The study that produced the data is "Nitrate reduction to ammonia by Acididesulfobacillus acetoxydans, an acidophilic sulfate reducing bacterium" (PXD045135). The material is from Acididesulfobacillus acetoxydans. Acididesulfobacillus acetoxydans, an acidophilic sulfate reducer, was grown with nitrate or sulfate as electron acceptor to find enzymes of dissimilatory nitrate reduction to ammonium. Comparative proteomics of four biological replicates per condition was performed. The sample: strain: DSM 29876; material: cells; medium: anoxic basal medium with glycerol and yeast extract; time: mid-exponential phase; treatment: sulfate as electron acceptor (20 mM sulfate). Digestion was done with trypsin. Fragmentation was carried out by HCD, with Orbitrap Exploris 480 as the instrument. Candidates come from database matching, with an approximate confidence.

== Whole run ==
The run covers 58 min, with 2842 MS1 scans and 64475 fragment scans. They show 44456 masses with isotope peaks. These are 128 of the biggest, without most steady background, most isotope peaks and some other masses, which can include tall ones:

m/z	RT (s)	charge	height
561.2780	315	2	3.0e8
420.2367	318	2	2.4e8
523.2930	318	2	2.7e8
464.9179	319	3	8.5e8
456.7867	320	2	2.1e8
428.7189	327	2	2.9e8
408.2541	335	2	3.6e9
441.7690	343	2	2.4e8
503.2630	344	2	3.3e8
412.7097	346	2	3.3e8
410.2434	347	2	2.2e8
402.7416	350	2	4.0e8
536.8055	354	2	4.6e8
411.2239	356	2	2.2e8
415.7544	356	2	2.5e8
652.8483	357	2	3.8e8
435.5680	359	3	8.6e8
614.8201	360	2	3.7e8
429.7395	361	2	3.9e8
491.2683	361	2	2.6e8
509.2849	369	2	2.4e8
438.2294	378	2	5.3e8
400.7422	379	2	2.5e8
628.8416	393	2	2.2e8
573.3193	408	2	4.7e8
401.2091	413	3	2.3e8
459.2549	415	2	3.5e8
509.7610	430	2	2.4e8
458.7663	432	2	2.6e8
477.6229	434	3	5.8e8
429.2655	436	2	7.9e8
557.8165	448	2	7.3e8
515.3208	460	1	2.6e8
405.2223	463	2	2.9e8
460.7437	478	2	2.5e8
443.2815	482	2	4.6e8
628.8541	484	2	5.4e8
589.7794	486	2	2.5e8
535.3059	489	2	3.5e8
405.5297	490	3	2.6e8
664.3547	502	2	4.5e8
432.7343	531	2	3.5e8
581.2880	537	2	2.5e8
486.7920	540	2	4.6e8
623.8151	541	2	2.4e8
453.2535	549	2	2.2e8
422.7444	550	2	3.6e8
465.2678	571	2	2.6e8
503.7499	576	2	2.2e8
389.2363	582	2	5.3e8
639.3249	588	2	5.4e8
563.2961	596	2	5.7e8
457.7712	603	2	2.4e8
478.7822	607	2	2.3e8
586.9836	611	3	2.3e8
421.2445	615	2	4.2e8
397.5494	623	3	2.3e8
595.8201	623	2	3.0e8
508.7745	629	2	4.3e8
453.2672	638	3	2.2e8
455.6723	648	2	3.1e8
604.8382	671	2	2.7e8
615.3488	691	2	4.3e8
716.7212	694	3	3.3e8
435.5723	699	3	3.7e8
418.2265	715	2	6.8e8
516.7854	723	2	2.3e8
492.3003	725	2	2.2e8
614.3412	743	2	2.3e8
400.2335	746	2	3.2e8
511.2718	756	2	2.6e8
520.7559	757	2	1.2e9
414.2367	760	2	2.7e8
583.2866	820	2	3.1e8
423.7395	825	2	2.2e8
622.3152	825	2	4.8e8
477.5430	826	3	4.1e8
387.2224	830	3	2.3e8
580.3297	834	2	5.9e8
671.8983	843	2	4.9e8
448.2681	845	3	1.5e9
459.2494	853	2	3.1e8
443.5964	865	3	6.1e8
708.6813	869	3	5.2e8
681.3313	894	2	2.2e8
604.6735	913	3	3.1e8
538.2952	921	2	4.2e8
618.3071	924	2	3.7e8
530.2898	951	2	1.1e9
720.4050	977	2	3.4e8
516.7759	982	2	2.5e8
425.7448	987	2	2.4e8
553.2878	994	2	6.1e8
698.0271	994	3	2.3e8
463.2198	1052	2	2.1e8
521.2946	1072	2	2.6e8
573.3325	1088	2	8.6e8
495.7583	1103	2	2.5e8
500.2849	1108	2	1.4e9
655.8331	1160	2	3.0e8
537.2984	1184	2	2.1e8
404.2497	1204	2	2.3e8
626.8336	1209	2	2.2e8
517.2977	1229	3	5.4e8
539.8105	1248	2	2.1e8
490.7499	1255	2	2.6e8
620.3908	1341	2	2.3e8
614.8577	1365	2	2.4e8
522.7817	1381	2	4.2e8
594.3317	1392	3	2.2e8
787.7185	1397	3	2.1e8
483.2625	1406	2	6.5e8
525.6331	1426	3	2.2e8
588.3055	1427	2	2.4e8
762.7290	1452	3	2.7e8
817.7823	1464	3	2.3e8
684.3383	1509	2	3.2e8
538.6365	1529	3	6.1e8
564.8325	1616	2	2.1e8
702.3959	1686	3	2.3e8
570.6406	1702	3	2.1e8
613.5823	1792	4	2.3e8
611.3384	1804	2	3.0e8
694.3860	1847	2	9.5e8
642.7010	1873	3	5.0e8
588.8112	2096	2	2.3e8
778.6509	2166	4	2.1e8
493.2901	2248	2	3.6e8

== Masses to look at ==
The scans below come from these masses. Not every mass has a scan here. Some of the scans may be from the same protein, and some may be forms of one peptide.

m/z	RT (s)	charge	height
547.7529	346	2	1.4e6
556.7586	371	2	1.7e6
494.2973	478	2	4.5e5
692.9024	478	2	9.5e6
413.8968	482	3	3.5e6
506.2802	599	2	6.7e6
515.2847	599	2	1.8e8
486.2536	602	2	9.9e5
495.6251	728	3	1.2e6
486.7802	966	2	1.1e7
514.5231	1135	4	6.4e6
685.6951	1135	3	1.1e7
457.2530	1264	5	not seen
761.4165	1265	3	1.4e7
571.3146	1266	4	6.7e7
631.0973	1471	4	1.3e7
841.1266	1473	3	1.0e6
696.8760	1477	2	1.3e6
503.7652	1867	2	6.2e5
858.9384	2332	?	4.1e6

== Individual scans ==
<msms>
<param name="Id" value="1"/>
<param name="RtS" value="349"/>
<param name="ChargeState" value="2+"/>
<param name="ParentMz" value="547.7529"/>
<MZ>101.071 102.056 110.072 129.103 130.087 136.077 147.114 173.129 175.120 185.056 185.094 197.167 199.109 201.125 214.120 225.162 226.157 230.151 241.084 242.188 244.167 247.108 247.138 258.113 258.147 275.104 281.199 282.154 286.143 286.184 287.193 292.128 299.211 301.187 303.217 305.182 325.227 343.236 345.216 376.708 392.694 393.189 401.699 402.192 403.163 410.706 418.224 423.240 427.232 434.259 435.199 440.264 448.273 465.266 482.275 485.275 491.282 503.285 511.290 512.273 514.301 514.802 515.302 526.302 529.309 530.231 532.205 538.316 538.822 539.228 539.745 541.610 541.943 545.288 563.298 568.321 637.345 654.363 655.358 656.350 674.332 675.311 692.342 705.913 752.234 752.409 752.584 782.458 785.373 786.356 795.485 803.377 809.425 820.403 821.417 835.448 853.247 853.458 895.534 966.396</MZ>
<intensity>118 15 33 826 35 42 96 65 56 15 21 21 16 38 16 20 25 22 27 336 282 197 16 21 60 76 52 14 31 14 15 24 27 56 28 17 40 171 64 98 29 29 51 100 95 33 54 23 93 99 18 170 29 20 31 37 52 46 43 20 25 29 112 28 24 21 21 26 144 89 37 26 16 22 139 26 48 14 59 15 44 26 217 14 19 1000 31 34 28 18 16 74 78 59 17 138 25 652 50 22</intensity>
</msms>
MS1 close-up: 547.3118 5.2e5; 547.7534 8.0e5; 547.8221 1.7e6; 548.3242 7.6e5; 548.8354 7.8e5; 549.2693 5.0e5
Ions assigned:
Q immonium	101.07
E immonium	102.06
y1-H2O	129.10
y1-NH3	130.09
Y immonium	136.08
y1	147.11
a2	247.11
b2	275.10
y4^2+	282.15
y2	303.22
y6-H2O^2+	401.70
y6-NH3^2+	402.19
b3	403.16
y6^2+	410.71
y3	434.26
b4	532.21
y4-H2O	545.29
y4	563.30
y5-H2O	674.33
y5-NH3	675.31
y5	692.34
y6-NH3	803.38
y6	820.40
Ranked matches:
  [Glu->pyro-Glu]-EYQEEMRK: likely, 75%
From: ATP synthase subunit b (atpF, A0A8S0X330), if the peptide is right

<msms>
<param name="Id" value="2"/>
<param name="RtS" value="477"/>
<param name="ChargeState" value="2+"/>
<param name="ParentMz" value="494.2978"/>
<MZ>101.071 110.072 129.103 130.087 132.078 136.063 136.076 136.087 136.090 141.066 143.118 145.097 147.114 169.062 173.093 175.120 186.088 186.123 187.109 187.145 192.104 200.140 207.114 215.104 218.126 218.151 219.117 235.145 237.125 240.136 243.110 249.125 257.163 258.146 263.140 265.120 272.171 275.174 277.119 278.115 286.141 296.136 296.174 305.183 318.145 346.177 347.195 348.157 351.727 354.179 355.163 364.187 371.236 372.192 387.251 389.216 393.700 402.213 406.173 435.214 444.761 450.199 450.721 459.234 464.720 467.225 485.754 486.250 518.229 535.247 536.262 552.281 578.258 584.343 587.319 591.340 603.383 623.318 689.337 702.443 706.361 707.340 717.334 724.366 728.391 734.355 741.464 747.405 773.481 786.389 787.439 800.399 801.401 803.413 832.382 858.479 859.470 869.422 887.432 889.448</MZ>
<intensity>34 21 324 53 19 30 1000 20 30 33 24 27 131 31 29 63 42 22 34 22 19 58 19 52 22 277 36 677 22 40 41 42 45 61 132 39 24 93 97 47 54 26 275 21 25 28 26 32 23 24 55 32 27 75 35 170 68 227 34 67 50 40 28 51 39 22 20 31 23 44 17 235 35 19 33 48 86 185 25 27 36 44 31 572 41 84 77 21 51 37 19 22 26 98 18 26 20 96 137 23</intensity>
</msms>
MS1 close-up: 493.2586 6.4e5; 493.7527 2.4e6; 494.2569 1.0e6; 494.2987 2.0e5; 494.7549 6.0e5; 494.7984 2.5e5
Ions assigned:
y1-H2O	129.10
y1-NH3	130.09
y1	147.11
y2-H2O	186.12
a2	187.11
b2	215.10
a3	258.15
b3	286.14
y3	305.18
y7^2+	351.73
y8^2+	387.25
y9^2+	444.76
b6	584.34
y6	603.38
y7	702.44
y8	773.48
Ranked matches:
  VDAVAKVTGK: probable, 90%
From: Aldehyde oxidase and xanthine dehydrogenase, a/b hammerhead domain protein (DEACI_0301, A0A8S0W9Z3)
Further peaks fit a co-eluting peptide: VYTAYNQK/2 at m/z 493.75, with b2 263.14, y2 275.17, b3 364.19, y3 389.22, y4 552.28, y5 623.32, y6 724.37, y7 887.43

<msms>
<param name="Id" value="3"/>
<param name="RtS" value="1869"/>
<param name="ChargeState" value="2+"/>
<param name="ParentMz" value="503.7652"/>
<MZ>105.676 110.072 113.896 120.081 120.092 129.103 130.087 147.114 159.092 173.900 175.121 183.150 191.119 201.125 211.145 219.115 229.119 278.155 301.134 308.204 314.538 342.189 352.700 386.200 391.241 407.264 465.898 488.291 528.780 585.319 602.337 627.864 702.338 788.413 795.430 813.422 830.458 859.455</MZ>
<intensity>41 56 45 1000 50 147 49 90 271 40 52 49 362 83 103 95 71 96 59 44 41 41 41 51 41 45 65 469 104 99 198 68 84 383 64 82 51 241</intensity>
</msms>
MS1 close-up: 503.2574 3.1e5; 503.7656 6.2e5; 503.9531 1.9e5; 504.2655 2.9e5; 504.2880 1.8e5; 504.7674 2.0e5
Ions assigned:
F immonium	120.08
y1-H2O	129.10
y1-NH3	130.09
y1	147.11
W immonium	159.09
int(PL-CO)	183.15
a2	191.12
int(PL)	211.15
b2	219.12
y2	278.16
int(WN)	301.13
int(PLM)	342.19
y6-NH3^2+	386.20
y3	391.24
y4	488.29
y5-NH3	585.32
y5	602.34
y6	788.41
y7	859.46
Ranked matches:
  FAWNPLMK: confident, 99%
From: ATP synthase subunit b (atpF, A0A8S0X330)

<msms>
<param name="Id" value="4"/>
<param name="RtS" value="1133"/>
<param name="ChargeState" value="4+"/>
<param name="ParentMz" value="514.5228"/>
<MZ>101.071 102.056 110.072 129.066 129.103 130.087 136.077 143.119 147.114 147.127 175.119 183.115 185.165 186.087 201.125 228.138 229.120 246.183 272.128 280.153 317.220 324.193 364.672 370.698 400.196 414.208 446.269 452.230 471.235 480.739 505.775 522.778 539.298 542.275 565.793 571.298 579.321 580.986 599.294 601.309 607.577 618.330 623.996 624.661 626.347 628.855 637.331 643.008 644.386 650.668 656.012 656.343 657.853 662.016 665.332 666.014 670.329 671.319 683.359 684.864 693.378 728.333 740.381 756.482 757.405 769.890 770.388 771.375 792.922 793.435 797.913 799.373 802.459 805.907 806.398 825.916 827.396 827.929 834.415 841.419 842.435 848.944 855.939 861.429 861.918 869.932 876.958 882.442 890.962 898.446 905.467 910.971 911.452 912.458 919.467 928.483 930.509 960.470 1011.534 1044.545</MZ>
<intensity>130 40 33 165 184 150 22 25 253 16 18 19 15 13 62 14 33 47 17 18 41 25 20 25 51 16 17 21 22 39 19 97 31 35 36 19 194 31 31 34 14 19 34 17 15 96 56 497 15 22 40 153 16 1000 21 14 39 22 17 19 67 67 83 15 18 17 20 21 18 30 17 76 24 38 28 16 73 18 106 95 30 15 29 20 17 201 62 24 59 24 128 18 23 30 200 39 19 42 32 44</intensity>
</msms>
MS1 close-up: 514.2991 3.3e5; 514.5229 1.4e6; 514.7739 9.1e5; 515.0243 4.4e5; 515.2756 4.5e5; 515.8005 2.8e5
Ions assigned:
a2	101.07
E immonium	102.06
b2	129.07
y1-H2O	129.10
y1-NH3	130.09
y1	147.11
b3	186.09
int(EV-CO)	201.13
int(EV)	229.12
y2	246.18
y3	317.22
b8^2+	400.20
int(GERA)	414.21
y4	446.27
b5	471.24
y9^2+	522.78
b6	542.28
y10^2+	579.32
y15^3+	580.99
y16^3+	624.00
y11^2+	628.86
y17^3+	643.01
y18^3+	662.02
b7	670.33
y12-NH3^2+	684.86
y12^2+	693.38
y13^2+	757.41
a8	771.38
y14^2+	792.92
b8	799.37
b16^2+	869.93
b9	898.45
y8	930.51
b10	1011.53
y9	1044.55
Ranked matches:
  AGGERAQEVLNQAREEAVK: confident, 99%
From: ATP synthase subunit b (atpF, A0A8S0X330)

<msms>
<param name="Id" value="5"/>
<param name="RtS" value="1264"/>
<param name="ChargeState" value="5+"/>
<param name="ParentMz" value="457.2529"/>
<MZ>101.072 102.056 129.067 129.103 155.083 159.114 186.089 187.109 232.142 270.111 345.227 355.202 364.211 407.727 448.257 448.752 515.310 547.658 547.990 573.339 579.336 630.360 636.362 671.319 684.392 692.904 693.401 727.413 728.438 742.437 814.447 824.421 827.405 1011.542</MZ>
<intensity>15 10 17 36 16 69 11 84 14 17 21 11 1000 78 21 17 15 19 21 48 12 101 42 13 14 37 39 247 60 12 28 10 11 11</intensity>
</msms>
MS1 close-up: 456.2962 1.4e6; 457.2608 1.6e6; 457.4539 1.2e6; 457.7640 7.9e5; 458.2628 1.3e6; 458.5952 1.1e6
Relative to scan 4, the neutral mass is about 227.17 Da heavier. Shared peaks include scan 4's b2 and b3. Moved by the same mass, divided by the ion's charge: scan 4's y9^2+ to 636.36 (y11^2+ here), y10^2+ to 692.90 (y12^2+ here), y11^2+ to 742.44 (y13^2+ here).
Ions assigned:
a2	101.07
E immonium	102.06
b2	129.07
y1-H2O	129.10
b3	186.09
y9^2+	515.31
y10^2+	579.34
y11^2+	636.36
y12-NH3^2+	684.39
y12^2+	692.90
y12^2+ M+1	693.40
y13^2+	742.44
Ranked matches:
  AGGERAQEVLNQAREEAVKVK: probable, 90%
From: ATP synthase subunit b (atpF, A0A8S0X330)
Further peaks fit a co-eluting peptide: VSPGDILGR/2 at m/z 457.26, with b2 187.11, y2 232.14, y3 345.23, y5 573.34, y6 630.36, y7 727.41, y8 814.45

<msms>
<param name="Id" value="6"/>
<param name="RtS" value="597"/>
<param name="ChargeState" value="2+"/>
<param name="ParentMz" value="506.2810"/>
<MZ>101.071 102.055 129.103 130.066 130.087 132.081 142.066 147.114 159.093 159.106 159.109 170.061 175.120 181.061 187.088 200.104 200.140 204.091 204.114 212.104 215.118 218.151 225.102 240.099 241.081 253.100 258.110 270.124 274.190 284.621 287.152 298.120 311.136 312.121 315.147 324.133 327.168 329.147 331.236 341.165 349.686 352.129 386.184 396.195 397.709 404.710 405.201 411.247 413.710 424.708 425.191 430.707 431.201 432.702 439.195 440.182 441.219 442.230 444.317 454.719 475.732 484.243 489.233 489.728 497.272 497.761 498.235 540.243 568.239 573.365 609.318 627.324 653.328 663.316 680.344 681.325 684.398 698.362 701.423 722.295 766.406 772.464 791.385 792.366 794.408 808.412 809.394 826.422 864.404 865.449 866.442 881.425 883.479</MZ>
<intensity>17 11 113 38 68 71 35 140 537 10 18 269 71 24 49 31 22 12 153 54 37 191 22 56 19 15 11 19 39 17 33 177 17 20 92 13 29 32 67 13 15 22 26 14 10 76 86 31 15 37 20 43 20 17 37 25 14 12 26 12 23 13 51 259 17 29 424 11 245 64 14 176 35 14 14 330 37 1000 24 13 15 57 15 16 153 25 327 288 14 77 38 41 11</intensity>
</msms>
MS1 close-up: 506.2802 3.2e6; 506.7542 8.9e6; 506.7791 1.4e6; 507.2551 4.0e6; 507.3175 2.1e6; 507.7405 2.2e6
Ions assigned:
a1	101.07
E immonium	102.06
y1-H2O	129.10
y1-NH3	130.09
y1	147.11
y2-H2O	200.14
a2	212.10
y2	218.15
b2	240.10
b3	311.14
int(AQE)	329.15
y3	331.24
b4	439.20
int(E[Dehydrated]AQE)	440.18
int(AQEI)	442.23
y4	444.32
p-H2O^2+	497.27
p-NH3^2+	497.76
a5	540.24
b5	568.24
y5	573.37
a6	653.33
b6-H2O	663.32
b6	681.33
y6-NH3	684.40
y6	701.42
y7	772.46
b7	794.41
b8	865.45
Ranked matches:
  QE[Dehydrated]AQEIIAK: likely, 75%
  QEAQE[Dehydrated]IIAK: unlikely, 10%
The site of the modification is ambiguous.
From: ATP synthase subunit b (atpF, A0A8S0X330)

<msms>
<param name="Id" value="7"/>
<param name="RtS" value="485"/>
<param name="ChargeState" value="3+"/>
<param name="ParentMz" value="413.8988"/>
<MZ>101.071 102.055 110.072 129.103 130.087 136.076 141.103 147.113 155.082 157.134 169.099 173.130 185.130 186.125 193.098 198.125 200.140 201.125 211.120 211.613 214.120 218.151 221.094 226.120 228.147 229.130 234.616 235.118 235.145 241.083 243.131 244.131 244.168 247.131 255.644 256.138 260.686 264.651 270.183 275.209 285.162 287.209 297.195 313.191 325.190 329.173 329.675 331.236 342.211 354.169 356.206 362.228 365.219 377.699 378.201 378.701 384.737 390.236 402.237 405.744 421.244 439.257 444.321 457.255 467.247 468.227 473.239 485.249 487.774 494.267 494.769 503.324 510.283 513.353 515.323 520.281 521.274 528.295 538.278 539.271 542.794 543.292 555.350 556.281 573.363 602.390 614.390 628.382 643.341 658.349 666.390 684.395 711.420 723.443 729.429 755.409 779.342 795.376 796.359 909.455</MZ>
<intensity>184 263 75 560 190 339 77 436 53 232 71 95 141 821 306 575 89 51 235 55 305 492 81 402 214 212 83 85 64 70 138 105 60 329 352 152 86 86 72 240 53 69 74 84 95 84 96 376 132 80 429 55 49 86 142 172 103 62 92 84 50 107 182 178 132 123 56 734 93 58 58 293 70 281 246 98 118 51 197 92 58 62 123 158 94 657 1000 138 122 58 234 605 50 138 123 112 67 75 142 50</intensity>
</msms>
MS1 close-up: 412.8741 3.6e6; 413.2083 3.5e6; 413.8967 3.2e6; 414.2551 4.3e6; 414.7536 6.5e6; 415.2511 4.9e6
Ions assigned:
Q immonium	101.07
E immonium	102.06
y1-H2O	129.10
y1-NH3	130.09
y1	147.11
y2-H2O	200.14
y2-NH3	201.13
b2-NH3	211.12
y2	218.15
b2	228.15
b4-NH3^2+	234.62
b4^2+	243.13
y3	331.24
int(Q[Ammonia-loss]EI)	354.17
b3	356.21
y4	444.32
a4	457.26
b4-NH3	468.23
b4	485.25
a5	528.30
b5-H2O	538.28
y5-H2O	555.35
b5	556.28
y5	573.36
y6-H2O	666.39
y6	684.40
b7-NH3	779.34
b7	796.36
b8	909.46
Ranked matches:
  ARQEAQ[Ammonia-loss]EIIAK: probable, 90%
From: ATP synthase subunit b (atpF, A0A8S0X330)

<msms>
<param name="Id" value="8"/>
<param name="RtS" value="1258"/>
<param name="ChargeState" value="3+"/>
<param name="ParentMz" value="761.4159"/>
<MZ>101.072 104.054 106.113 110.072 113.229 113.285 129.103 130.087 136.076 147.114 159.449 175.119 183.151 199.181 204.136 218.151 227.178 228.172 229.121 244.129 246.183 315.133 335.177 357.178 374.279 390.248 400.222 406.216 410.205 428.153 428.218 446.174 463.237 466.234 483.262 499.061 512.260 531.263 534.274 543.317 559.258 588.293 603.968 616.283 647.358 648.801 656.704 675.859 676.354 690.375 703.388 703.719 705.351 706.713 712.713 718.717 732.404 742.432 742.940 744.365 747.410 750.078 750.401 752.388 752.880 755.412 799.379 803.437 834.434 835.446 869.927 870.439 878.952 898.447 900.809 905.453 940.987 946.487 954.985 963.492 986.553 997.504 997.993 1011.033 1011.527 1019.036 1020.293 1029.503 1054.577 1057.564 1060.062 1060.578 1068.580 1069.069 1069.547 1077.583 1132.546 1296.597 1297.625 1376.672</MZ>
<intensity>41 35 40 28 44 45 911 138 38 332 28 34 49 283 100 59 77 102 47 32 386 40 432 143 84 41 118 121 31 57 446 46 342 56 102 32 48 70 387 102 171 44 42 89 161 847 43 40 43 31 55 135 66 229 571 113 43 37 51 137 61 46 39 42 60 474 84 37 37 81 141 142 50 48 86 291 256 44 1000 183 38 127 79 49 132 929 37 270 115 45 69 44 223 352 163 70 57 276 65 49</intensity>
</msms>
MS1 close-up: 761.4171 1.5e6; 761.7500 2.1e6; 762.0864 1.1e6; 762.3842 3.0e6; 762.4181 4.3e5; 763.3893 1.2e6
Compared with scan 4, the neutral mass is about 227.16 Da heavier. Shared peaks include that scan's b8, b9, b10, b16^2+, y1 and y2. Shifted by that mass, divided by the ion's charge: scan 4's y11^2+ to 742.43 (y13^2+ here).
Ions assigned:
a2	101.07
y1-H2O	129.10
y1-NH3	130.09
y1	147.11
y2-H2O	228.17
y2	246.18
b4	315.13
int(QEV)	357.18
y3	374.28
int(AQEV)	428.22
y13^2+	742.43
y13^2+ M+1	742.94
p-H2O^3+	755.41
b8	799.38
b16^2+	869.93
b9	898.45
b17^2+	905.45
b18-NH3^2+	946.49
b18^2+	954.99
b10	1011.53
b19^2+	1019.04
b20-NH3^2+	1060.06
b20^2+	1068.58
y19-NH3^2+	1069.07
y19^2+	1077.58
Ranked matches:
  AGGERAQEVLNQAREEAVKVK: confident, 99%
From: ATP synthase subunit b (atpF, A0A8S0X330)

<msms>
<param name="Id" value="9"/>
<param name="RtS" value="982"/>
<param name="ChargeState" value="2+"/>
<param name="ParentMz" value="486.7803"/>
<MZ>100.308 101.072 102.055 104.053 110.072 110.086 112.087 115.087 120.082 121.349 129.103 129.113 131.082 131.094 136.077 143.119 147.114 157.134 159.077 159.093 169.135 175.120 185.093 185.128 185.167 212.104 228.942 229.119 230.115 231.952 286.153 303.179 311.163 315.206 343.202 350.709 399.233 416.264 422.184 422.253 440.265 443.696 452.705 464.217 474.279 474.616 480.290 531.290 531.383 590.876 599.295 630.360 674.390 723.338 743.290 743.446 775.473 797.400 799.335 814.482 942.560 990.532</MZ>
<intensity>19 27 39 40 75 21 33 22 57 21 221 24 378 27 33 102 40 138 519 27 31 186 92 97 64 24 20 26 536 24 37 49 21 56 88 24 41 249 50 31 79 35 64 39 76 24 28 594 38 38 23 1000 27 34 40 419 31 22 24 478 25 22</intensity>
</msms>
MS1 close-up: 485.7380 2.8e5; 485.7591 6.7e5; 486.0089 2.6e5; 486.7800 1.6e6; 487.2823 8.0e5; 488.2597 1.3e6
Ions assigned:
Q immonium	101.07
R-NH3 immonium	112.09
R immonium	129.11
a2	131.08
int(AL-CO)	157.13
b2	159.08
y1	175.12
int(AL)	185.13
b3-H2O	212.10
int(DI)	229.12
b3	230.12
y2-NH3	286.15
y2	303.18
a4	315.21
b4	343.20
y3-NH3	399.23
y3	416.26
y4	531.29
y5	630.36
y6	743.45
y7	814.48
Ranked matches:
  SAALVDIQR: confident, 99%
From: ATP synthase subunit b (atpF, A0A8S0X330)

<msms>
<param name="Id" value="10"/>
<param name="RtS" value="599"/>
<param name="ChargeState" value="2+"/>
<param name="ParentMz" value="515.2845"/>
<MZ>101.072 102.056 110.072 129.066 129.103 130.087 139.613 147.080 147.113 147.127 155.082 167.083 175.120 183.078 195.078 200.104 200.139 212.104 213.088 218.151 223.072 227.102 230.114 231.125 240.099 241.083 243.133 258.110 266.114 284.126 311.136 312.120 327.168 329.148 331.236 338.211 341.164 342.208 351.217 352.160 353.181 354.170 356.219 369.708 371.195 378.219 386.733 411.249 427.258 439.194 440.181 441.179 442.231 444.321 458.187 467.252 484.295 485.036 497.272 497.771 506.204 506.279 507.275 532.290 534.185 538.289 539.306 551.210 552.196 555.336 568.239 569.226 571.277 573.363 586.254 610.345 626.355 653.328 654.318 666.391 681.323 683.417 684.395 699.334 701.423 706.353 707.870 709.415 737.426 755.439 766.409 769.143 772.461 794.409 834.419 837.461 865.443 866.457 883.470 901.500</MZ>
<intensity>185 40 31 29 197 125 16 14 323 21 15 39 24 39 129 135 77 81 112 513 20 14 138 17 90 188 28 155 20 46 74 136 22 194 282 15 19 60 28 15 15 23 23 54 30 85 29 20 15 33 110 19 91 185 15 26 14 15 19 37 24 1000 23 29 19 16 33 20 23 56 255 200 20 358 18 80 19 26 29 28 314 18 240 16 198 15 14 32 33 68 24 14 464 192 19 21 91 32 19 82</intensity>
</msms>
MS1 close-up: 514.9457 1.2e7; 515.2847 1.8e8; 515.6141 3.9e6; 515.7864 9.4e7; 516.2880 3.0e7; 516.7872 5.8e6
Compared with scan 7, the neutral mass is about 210.12 Da lighter. Shared peaks include scan 7's y1, y2, y3, y4 and y5. Shifted by that mass: that scan's b7 to 586.25 (b5 here), b8 to 699.33 (b6 here).
Ions assigned:
a1	101.07
E immonium	102.06
y1-H2O	129.10
y1-NH3	130.09
y1	147.11
int(AQ)	200.10
y2-H2O	200.14
y2	218.15
a2	230.11
b2-H2O	240.10
b2-NH3	241.08
int(EI)	243.13
b2	258.11
b3-H2O	311.14
b3-NH3	312.12
b3	329.15
y3	331.24
int(EII-H2O)	338.21
y6-H2O^2+	342.21
y6^2+	351.22
int(QEI-H2O)	353.18
int(EII)	356.22
int(QEI)	371.20
y7-NH3^2+	378.22
y7^2+	386.73
int(EIIA)	427.26
b4-H2O	439.19
b4-NH3	440.18
int(AQEI)	442.23
y4	444.32
int(EAQE)	458.19
p-H2O^2+	506.28
b5-H2O	568.24
b5-NH3	569.23
y5	573.36
b5	586.25
b6-H2O	681.32
y6-H2O	683.42
y6-NH3	684.40
b6	699.33
y6	701.42
y7-NH3	755.44
y7	772.46
b7-H2O	794.41
b8-H2O	865.44
y8	901.50
Ranked matches:
  QEAQEIIAK: confident, 99%
From: ATP synthase subunit b (atpF, A0A8S0X330)
Further peaks fit a co-eluting peptide: KHVDPEQVAQHVR/3 at m/z 514.95, with y1 175.12, y3 411.25, y4 539.31, y5 610.35, b6 706.35, y6 709.42, b7 834.42

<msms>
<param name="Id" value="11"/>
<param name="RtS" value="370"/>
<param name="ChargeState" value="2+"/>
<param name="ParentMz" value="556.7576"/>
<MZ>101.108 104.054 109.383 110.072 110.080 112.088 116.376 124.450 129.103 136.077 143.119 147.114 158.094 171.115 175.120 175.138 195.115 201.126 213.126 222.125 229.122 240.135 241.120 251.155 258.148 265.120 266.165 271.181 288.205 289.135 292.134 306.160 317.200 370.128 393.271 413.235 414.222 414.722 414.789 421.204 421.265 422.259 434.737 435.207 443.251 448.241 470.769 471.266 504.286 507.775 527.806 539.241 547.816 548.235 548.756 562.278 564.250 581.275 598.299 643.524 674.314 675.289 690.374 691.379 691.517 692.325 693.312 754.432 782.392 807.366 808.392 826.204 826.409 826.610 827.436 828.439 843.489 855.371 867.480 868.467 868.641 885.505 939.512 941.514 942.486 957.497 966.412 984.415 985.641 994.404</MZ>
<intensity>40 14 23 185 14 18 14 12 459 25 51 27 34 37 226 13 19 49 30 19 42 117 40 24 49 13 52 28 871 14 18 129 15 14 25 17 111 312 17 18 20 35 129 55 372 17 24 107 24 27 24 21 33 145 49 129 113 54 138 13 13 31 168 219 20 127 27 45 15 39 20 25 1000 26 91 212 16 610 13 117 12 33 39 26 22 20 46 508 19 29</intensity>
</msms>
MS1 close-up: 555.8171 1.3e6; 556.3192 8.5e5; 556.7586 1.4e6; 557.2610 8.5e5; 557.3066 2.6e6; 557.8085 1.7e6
Ions assigned:
a1	101.11
M immonium	104.05
R-NH3 immonium	112.09
Y immonium	136.08
y1-NH3	158.09
y1	175.12
b2-H2O	240.14
b2-NH3	241.12
b2	258.15
y2-NH3	289.14
y2	306.16
b3	421.20
y3	435.21
p-NH3^2+	548.24
y4	564.25
y5-NH3	675.29
b6	807.37
y6	855.37
y7-H2O	966.41
y7	984.42
Ranked matches:
  KEYQEEMR: confident, 99%
From: ATP synthase subunit b (atpF, A0A8S0X330)

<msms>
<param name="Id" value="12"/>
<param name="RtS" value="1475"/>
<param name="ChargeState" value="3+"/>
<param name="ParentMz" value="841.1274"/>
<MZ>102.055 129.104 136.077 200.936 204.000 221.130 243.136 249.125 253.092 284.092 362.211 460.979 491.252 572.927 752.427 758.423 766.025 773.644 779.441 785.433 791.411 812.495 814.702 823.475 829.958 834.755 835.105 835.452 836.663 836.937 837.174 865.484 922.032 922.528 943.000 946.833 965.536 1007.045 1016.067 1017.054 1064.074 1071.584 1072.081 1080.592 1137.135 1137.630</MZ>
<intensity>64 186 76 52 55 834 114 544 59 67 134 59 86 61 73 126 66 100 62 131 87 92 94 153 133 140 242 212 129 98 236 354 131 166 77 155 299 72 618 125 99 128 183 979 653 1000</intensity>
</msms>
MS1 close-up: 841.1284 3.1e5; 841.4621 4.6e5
Ions assigned:
E immonium	102.06
y1-H2O	129.10
a2	221.13
int(IE)	243.14
b2	249.13
b3	362.21
b4	491.25
y20^3+	758.42
y13^2+	779.44
y14^2+	829.96
p-NH3^3+	835.45
y15^2+	865.48
y16^2+	922.03
y16^2+ M+1	922.53
y17^2+	965.54
y18-H2O^2+	1007.05
y18^2+	1016.07
y19-H2O^2+	1071.58
y19-NH3^2+	1072.08
y19^2+	1080.59
y20^2+	1137.14
y20^2+ M+1	1137.63
Ranked matches:
  TFIETSLATAEKEKQQAEQIKK: probable, 90%
From: ATP synthase subunit b (atpF, A0A8S0X330)

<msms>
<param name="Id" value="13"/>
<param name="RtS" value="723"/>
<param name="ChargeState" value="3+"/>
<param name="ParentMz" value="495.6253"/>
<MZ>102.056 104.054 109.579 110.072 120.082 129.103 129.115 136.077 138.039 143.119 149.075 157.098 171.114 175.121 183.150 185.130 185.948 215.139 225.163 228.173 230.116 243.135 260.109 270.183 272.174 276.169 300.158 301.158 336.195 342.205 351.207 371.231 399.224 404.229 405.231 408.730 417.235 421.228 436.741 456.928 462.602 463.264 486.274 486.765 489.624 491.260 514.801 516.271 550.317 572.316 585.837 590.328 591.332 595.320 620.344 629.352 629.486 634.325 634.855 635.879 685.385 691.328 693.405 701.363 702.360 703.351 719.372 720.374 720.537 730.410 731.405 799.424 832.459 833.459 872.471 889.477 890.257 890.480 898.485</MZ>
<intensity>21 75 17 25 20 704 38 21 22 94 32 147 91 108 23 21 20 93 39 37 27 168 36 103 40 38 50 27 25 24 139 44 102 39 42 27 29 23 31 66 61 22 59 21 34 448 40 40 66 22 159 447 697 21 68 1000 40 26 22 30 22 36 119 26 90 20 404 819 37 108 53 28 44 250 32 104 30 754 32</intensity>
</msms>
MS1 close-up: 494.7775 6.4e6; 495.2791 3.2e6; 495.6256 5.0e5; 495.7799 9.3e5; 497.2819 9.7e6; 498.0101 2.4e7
Ions assigned:
E immonium	102.06
R immonium	129.12
y1	175.12
b2	228.17
int(SAA)	230.12
y5-H2O^2+	342.21
y5^2+	351.21
y6^2+	408.73
y12^3+	462.60
p-H2O^3+	489.62
y8^2+	514.80
y9^2+	550.32
y10^2+	585.84
y11-H2O^2+	620.34
y11^2+	629.35
y12^2+	693.41
y6-NH3	799.42
y7-NH3	898.49
Ranked matches:
  VKSAALVDIQRER: confident, 99%
From: ATP synthase subunit b (atpF, A0A8S0X330)
Further peaks fit a co-eluting peptide: VGLEVSQTR/2 at m/z 494.78, with b2 157.10, b3 270.18, y2 276.17, b4 399.22, y3 404.23, y4 491.26, y5 590.33, y6 719.37, y7 832.46, y8 889.48

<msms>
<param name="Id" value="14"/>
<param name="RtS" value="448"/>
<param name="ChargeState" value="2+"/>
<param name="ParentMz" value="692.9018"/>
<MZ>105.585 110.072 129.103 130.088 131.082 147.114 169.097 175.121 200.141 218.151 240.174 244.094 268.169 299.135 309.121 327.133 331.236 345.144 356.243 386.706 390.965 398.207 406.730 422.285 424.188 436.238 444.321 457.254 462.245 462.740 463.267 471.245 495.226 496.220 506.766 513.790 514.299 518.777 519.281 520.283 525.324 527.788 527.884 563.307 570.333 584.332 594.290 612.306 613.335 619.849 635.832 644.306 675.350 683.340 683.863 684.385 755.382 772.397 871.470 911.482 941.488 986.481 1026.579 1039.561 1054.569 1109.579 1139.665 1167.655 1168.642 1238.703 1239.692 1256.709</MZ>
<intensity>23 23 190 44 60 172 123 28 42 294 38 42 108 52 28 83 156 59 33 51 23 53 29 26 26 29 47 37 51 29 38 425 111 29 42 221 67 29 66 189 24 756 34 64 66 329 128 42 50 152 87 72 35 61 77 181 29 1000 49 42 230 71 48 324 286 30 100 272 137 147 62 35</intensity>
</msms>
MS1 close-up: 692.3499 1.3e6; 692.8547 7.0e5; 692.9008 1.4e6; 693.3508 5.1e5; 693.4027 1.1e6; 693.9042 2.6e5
Relative to scan 10, this peptide measures about 355.23 Da heavier. The peaks in common include that scan's y1, y2, y3 and y4. Shifted by that mass: scan 10's b3 to 684.39 (b6 here), b5 to 941.49 (b8 here), b6 to 1054.57 (b9 here), y8 to 1256.71 (y11 here).
Ions assigned:
y1-H2O	129.10
y1-NH3	130.09
y1	147.11
b2	200.14
y2	218.15
y3	331.24
b3	356.24
b7-NH3^2+	398.21
b7^2+	406.73
y4	444.32
b8-H2O^2+	462.25
b8-NH3^2+	462.74
b8^2+	471.25
y9-NH3^2+	506.77
b9-H2O^2+	518.78
b9-NH3^2+	519.28
b9^2+	527.79
b10^2+	584.33
b11^2+	619.85
b6	684.39
b8	941.49
a9	1026.58
b9	1054.57
a10	1139.67
b10	1167.66
y10-NH3	1168.64
b11	1238.70
y11-NH3	1239.69
y11	1256.71
Ranked matches:
  KARQEAQEIIAK: confident, 99%
From: ATP synthase subunit b (atpF, A0A8S0X330)
Further peaks fit a co-eluting peptide: EGGTPAVPGEEGRK/2 at m/z 692.35, with b3 244.09, b4 345.14, b7 612.31, y6 675.35, y7 772.40, y8 871.47, y10 1039.56

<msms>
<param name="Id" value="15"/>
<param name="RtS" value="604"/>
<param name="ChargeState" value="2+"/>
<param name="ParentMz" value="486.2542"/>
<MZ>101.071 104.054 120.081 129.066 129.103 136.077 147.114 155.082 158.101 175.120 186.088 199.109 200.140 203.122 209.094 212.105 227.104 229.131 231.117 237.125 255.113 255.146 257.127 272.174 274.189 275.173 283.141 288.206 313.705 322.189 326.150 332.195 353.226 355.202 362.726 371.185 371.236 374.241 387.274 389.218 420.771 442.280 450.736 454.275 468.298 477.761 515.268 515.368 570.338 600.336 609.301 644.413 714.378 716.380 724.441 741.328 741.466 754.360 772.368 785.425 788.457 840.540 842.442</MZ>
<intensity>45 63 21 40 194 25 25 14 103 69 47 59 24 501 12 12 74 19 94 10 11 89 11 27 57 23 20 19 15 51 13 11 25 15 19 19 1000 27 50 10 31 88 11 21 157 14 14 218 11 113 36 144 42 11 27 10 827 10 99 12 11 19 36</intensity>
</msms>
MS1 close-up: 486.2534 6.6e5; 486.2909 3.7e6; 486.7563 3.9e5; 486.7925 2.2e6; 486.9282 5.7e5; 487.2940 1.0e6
Ions assigned:
F immonium	120.08
Y immonium	136.08
y1	175.12
b2	200.14
y2	322.19
y7^2+	450.74
y5	609.30
y6-H2O	754.36
y6	772.37
Ranked matches:
  AKYTADFR: probable, 90%
From: Aldehyde oxidase and xanthine dehydrogenase, a/b hammerhead domain protein (DEACI_0301, A0A8S0W9Z3)
Further peaks fit a co-eluting peptide: MVPEKVLR/2 at m/z 486.29, with b2 231.12, y2 288.21, y3 387.27, y4 515.37, y5 644.41, y6 741.47

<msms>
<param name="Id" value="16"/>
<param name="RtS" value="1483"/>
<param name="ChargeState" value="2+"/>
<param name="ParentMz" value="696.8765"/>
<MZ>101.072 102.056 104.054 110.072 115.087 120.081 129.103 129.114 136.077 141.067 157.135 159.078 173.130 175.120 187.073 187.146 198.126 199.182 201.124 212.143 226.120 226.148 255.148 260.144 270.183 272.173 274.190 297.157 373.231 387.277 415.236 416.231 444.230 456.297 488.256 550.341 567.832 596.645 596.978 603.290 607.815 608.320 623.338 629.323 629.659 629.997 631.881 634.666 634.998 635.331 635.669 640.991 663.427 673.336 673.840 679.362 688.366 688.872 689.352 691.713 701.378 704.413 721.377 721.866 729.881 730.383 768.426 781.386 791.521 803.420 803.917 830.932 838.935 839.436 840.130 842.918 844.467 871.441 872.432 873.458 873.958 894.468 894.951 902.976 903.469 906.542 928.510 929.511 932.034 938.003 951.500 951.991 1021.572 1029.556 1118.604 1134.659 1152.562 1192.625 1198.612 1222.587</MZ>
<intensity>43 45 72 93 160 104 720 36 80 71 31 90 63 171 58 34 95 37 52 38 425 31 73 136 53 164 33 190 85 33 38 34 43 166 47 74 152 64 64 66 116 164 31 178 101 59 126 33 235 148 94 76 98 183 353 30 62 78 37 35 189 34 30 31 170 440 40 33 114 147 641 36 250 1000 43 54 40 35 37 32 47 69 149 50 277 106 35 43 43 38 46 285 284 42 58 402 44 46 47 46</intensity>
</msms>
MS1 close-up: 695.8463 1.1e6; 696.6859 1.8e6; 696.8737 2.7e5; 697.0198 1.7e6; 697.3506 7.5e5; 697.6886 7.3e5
Ions assigned:
M immonium	104.05
R immonium	129.11
Y immonium	136.08
a2	173.13
y1	175.12
b2	201.12
y7	701.38
y9	928.51
y10	1029.56
y11	1192.63
Ranked matches:
  TVYTNLPVAGAMR: probable, 90%
From: Aldehyde oxidase and xanthine dehydrogenase, a/b hammerhead domain protein (DEACI_0301, A0A8S0W9Z3)
Further peaks fit a co-eluting peptide: MKLDDKLYLVR/2 at m/z 697.40, with b2 260.14, y2 274.19, b3 373.23, y3 387.28, b4 488.26, y4 550.34, y5 663.43, y6 791.52, b7 844.47, y7 906.54, y8 1021.57, y9 1134.66

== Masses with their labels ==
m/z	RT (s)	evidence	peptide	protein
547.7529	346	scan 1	[Glu->pyro-Glu]-EYQEEMRK (uncertain)	atpF, if the peptide is right
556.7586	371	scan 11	KEYQEEMR	atpF
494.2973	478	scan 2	VDAVAKVTGK	Aldehyde oxidase and xanthine dehydrogenase, a/b hammerhead domain protein (A0A8S0W9Z3)
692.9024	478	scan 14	KARQEAQEIIAK	atpF
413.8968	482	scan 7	ARQEAQ[Ammonia-loss]EIIAK	atpF
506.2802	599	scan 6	QE[Dehydrated]AQEIIAK (site uncertain)	atpF
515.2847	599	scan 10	QEAQEIIAK	atpF
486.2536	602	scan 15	AKYTADFR	Aldehyde oxidase and xanthine dehydrogenase, a/b hammerhead domain protein (A0A8S0W9Z3)
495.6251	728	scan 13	VKSAALVDIQRER	atpF
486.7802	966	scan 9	SAALVDIQR	atpF
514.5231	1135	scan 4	AGGERAQEVLNQAREEAVK	atpF
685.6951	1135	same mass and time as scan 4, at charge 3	AGGERAQEVLNQAREEAVK	atpF
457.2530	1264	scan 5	AGGERAQEVLNQAREEAVKVK	atpF
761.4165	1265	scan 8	AGGERAQEVLNQAREEAVKVK	atpF
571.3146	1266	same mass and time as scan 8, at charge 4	AGGERAQEVLNQAREEAVKVK	atpF
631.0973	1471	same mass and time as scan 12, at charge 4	TFIETSLATAEKEKQQAEQIKK	atpF
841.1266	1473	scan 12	TFIETSLATAEKEKQQAEQIKK	atpF
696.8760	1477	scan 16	TVYTNLPVAGAMR	Aldehyde oxidase and xanthine dehydrogenase, a/b hammerhead domain protein (A0A8S0W9Z3)
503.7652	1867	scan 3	FAWNPLMK	atpF
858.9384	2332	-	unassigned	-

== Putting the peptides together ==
- Scans 2, 15 and 16: 3 peptides of Aldehyde oxidase and xanthine dehydrogenase, a/b hammerhead domain protein (DEACI_0301, A0A8S0W9Z3). These scans cover residues 13-30 and 349-361 of its 763 residues.
- Scans 3, 4, 5, 6, 7, 8, 9, 10, 11, 12, 13 and 14: 10 peptides of ATP synthase subunit b (atpF, A0A8S0X330). These scans cover residues 26-33, 40-80 and 84-115 of its 162 residues. Scan 1 may belong here too.